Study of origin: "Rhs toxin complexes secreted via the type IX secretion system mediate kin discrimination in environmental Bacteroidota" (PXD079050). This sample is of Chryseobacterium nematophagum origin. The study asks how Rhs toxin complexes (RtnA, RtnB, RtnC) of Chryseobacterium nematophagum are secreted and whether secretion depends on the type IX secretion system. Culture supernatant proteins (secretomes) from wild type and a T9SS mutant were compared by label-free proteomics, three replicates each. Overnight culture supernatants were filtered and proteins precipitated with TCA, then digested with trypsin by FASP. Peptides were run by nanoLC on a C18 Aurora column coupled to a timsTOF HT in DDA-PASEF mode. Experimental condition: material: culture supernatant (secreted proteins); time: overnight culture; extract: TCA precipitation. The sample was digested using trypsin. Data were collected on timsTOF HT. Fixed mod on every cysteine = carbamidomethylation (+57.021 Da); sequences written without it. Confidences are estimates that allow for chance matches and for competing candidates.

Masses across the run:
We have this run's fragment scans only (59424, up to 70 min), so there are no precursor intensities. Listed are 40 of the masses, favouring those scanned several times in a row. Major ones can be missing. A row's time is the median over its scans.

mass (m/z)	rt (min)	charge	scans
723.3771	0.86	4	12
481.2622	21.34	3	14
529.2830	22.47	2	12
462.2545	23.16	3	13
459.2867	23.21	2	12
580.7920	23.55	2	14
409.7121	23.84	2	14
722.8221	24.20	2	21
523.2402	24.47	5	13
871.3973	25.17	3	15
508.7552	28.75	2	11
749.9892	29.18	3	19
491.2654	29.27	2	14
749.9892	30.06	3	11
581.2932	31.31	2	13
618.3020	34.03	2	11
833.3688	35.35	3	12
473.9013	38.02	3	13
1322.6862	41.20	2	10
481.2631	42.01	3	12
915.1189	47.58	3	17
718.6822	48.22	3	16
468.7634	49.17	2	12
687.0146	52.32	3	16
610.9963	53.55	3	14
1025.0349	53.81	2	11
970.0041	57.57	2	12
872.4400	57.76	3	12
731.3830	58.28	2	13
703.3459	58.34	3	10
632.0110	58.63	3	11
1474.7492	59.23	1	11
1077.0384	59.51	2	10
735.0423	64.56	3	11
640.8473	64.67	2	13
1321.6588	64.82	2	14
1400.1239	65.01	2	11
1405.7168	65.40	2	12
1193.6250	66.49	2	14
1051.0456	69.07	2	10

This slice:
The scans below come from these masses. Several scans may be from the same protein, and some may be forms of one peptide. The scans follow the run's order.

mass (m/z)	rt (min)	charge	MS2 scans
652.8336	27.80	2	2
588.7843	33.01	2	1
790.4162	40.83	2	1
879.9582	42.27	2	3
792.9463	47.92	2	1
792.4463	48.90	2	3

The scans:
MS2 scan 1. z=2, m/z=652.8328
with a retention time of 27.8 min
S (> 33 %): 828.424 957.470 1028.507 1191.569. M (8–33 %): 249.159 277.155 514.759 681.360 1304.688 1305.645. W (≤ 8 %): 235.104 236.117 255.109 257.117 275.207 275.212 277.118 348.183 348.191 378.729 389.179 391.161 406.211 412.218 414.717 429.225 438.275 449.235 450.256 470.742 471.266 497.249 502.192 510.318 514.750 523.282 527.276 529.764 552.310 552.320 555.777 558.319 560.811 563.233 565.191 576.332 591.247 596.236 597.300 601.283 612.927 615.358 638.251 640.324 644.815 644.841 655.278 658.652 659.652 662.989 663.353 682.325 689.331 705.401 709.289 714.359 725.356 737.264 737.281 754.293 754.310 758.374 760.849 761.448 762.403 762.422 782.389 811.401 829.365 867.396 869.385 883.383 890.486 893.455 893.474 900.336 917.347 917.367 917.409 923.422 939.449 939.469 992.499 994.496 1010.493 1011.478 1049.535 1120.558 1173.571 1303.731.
Top candidate: LYAEFENYKK
P(correct): 99%
Fragment annotation:
  275.21 y2 +KK
  438.28 y3 +Y
  552.31 y4 +N
  681.36 y5 +E
  828.42 y6 +F
  414.72 y6++
  957.47 y7 +E
  1028.51 y8 +A
  514.76 y8++
  1191.57 y9 +Y
  277.16 b2 +LY
  348.19 b3 +A
  867.40 b7
  663.35 y5-H2O
  811.40 y6-NH3
  406.21 y6-NH3++
  939.45 y7-H2O
  1010.49 y8-H2O
  1011.48 y8-NH3
  1173.57 y9-H2O
  249.16 a2
  277.12 int(EF)
  391.16 int(FEN)

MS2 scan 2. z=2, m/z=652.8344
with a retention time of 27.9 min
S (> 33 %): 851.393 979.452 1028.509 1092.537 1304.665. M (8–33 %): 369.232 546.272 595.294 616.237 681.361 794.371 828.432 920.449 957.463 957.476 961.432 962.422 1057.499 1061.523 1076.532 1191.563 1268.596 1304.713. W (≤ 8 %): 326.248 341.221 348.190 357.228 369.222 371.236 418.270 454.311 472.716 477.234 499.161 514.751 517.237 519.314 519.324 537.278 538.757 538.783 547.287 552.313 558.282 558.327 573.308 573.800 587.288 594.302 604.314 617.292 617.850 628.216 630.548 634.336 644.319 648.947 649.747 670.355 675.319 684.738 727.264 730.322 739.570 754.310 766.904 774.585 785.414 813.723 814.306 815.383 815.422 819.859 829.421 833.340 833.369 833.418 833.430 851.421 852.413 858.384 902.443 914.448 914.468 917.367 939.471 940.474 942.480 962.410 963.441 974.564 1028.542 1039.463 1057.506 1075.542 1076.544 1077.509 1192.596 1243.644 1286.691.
The same precursor as scan 1 and at about the same time. The peaks in common include that scan's b3, y4, y5, y6, y7, y8, y8++ and y9.
Top candidate: LYAEFENYKK
P(correct): 99%
Fragment annotation:
  552.31 y4
  681.36 y5 +E
  828.43 y6 +F
  957.46 y7 +E
  1028.51 y8 +A
  514.75 y8++
  1191.56 y9 +Y
  348.19 b3 +LYA
  477.23 b4 +E
  939.47 y7-H2O
  587.29 y9-H2O++
  644.32 parent-NH3++
Likely interfering peptide: VQGVSYDSVPPR, 2+, precursor 652.33. Ions: y3 369.22, y6 670.36, y7 833.42, y8 920.45, y10 1076.53

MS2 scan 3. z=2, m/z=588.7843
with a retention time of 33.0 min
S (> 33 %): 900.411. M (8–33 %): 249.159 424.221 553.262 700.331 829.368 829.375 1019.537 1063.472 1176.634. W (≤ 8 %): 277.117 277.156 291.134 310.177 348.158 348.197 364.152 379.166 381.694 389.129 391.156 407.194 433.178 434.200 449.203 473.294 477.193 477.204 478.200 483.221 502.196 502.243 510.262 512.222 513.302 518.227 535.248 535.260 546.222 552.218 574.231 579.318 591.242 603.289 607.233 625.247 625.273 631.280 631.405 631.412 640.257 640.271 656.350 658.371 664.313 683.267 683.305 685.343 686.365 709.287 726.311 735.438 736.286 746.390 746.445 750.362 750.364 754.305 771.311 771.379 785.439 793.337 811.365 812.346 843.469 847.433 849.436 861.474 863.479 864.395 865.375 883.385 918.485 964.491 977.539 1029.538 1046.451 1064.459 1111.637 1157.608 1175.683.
Against scan 1, the neutral mass is about 128.10 Da lighter. Recurring here: scan 1's b2. Moved by the same mass: scan 1's y3 to 310.18 (y2 here), y4 to 424.22 (y3 here), y5 to 553.26 (y4 here), y6 to 700.33 (y5 here), y7 to 829.38 (y6 here).
Top candidate: LYAEFENYK
P(correct): 99%
Fragment annotation:
  310.18 y2 +YK
  424.22 y3 +N
  553.26 y4 +E
  700.33 y5 +F
  829.38 y6 +E
  900.41 y7 +A
  1063.47 y8 +Y
  277.16 b2 +LY
  407.19 y3-NH3
  535.25 y4-H2O
  683.31 y5-NH3
  811.37 y6-H2O
  812.35 y6-NH3
  883.39 y7-NH3
  1046.45 y8-NH3
  249.16 a2
  277.12 int(EF)
  348.16 int(AEF)
  364.15 int(YAE)

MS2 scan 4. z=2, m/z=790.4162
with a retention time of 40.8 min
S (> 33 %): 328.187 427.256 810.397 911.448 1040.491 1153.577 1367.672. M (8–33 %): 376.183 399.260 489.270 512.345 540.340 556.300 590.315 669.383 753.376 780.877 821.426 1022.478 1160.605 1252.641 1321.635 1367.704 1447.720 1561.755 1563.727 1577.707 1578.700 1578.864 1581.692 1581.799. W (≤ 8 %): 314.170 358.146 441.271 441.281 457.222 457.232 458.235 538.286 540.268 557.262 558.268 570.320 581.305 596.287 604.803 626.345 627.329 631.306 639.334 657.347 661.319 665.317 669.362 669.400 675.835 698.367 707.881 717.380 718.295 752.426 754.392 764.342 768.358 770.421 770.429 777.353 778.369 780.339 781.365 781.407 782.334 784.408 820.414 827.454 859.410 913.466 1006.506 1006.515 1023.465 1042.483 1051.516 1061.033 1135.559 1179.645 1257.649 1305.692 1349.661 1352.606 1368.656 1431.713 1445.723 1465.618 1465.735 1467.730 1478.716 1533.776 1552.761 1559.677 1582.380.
Top candidate: IVDVIETGYTLNDK
P(correct): 99%
Fragment annotation:
  376.18 y3 +NDK
  489.27 y4 +L
  590.32 y5 +T
  753.38 y6 +Y
  810.40 y7 +G
  911.45 y8 +T
  1040.49 y9 +E
  1153.58 y10 +I
  1252.64 y11 +V
  1367.67 y12 +D
  328.19 b3 +IVD
  427.26 b4 +V
  540.34 b5 +I
  669.38 b6 +E
  770.43 b7 +T
  827.45 b8 +G
  1022.48 y9-H2O
  1023.47 y9-NH3
  1135.56 y10-H2O
  1349.66 y12-H2O
  752.43 b7-H2O
  399.26 a4
  512.35 a5
  781.41 parent-H2O++
  314.17 int(VDV)
  457.23 int(DVIE)

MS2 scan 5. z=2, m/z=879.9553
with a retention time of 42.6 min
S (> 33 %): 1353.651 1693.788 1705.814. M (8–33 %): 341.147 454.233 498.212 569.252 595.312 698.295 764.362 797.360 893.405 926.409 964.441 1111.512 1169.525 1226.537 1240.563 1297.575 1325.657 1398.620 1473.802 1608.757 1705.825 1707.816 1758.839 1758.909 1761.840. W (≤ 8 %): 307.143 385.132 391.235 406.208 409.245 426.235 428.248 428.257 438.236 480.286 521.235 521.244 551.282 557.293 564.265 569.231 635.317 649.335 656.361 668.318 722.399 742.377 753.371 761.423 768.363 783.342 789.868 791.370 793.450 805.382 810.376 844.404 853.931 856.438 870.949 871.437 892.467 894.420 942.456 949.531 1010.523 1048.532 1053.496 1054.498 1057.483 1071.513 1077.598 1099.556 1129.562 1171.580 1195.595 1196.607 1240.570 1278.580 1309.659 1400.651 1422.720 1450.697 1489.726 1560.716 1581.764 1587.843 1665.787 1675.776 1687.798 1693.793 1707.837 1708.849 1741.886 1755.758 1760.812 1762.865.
Top candidate: NGNPADLQGVELIYQK
P(correct): 90%
Fragment annotation:
  438.24 y3 +YQK
  793.45 y6 +ELI
  949.53 y8 +GV
  1077.60 y9 +Q
  1473.80 y13
  1587.84 y14 +N
  569.23 b6
  810.38 b8 +LQ
  870.95 parent-H2O++
  871.44 parent-NH3++
  1758.91 parent
Likely interfering peptide: SHCIAEVEKDAIPENLPPLTADFAEDKDVCK, 4+, precursor 878.68. Ions: y2 307.14, b3 385.13, b4 498.21, y4 521.24, b5 569.25, y5 649.34, b6 698.30, y6 764.36, b7 797.36, y7 893.41, b8 926.41, y8 964.44, b9 1054.50, y9 1111.51, b10 1169.53, y10 1226.54, b11 1240.57, y11 1297.58, b12 1353.65, y12 1398.62, b13 1450.70, y14 1608.76, b15 1693.79, y15 1705.81

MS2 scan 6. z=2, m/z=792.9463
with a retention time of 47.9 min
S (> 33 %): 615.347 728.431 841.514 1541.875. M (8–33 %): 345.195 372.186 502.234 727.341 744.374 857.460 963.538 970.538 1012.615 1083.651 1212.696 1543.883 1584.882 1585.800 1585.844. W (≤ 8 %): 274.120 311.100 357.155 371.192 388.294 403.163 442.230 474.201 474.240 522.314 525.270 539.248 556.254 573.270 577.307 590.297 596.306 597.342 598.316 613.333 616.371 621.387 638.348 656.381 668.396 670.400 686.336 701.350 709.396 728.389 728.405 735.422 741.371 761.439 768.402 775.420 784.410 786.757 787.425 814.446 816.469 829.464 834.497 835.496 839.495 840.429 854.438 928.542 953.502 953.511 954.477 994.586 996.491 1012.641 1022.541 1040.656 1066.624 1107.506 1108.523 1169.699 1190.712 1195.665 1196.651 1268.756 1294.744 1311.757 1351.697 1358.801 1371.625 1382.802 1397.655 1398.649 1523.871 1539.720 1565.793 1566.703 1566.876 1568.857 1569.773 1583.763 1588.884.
Top candidate: not identified

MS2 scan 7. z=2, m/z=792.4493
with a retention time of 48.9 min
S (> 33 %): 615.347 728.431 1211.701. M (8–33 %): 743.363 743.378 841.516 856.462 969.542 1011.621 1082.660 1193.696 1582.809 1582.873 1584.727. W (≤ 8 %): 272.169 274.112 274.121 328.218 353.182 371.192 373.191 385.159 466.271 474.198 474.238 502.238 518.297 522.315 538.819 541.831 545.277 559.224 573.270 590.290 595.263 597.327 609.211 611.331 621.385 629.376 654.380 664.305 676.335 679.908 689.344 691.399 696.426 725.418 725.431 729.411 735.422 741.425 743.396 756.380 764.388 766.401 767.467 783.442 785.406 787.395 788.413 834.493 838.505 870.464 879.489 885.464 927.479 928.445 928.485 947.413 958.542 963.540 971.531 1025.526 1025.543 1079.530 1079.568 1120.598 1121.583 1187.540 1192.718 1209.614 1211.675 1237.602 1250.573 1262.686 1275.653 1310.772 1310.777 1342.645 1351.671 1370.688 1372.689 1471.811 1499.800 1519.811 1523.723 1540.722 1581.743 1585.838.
Top candidate: EFIPKIIHSESKR
P(correct): 80%
Fragment annotation:
  743.38 y6
  856.46 y7 +I
  969.54 y8 +I
  615.35 b5
  728.43 b6 +I
  841.52 b7 +I
  783.44 parent-H2O++

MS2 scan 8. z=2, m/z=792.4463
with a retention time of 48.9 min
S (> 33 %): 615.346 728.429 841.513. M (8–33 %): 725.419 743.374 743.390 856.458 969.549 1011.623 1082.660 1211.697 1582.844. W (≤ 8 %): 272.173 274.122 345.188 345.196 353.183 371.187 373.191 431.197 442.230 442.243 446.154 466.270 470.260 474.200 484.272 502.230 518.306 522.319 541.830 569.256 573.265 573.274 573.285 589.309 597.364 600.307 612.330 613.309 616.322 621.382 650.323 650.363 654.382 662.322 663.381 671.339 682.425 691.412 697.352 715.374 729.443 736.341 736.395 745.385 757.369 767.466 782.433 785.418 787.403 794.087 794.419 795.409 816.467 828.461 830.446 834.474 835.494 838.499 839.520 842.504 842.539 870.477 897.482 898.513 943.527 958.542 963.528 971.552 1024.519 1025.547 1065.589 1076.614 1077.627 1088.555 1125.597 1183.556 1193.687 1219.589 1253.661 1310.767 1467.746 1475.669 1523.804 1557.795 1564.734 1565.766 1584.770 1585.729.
Top candidate: EFIPKIIHSESKR
P(correct): 90%
Fragment annotation:
  743.37 y6
  856.46 y7 +I
  969.55 y8 +I
  615.35 b5
  728.43 b6 +I
  841.51 b7 +I
  589.31 b10-NH3++

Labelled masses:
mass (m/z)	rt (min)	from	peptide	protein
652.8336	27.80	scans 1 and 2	LYAEFENYKK	grpE
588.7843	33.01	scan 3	LYAEFENYK	grpE
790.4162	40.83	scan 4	IVDVIETGYTLNDK	grpE
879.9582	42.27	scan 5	NGNPADLQGVELIYQK	grpE
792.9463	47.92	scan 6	no label	-
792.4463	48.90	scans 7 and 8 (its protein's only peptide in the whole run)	EFIPKIIHSESKR	Sigma-54-dependent Fis family transcriptional regulator (A0A3M7TC78) (rests on one peptide)

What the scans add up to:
- Scans 1, 2, 3, 4 and 5: 4 peptides of Protein GrpE (grpE, A0A3M7L9C8). These scans cover residues 49-58, 96-111 and 154-167 of its 178 residues.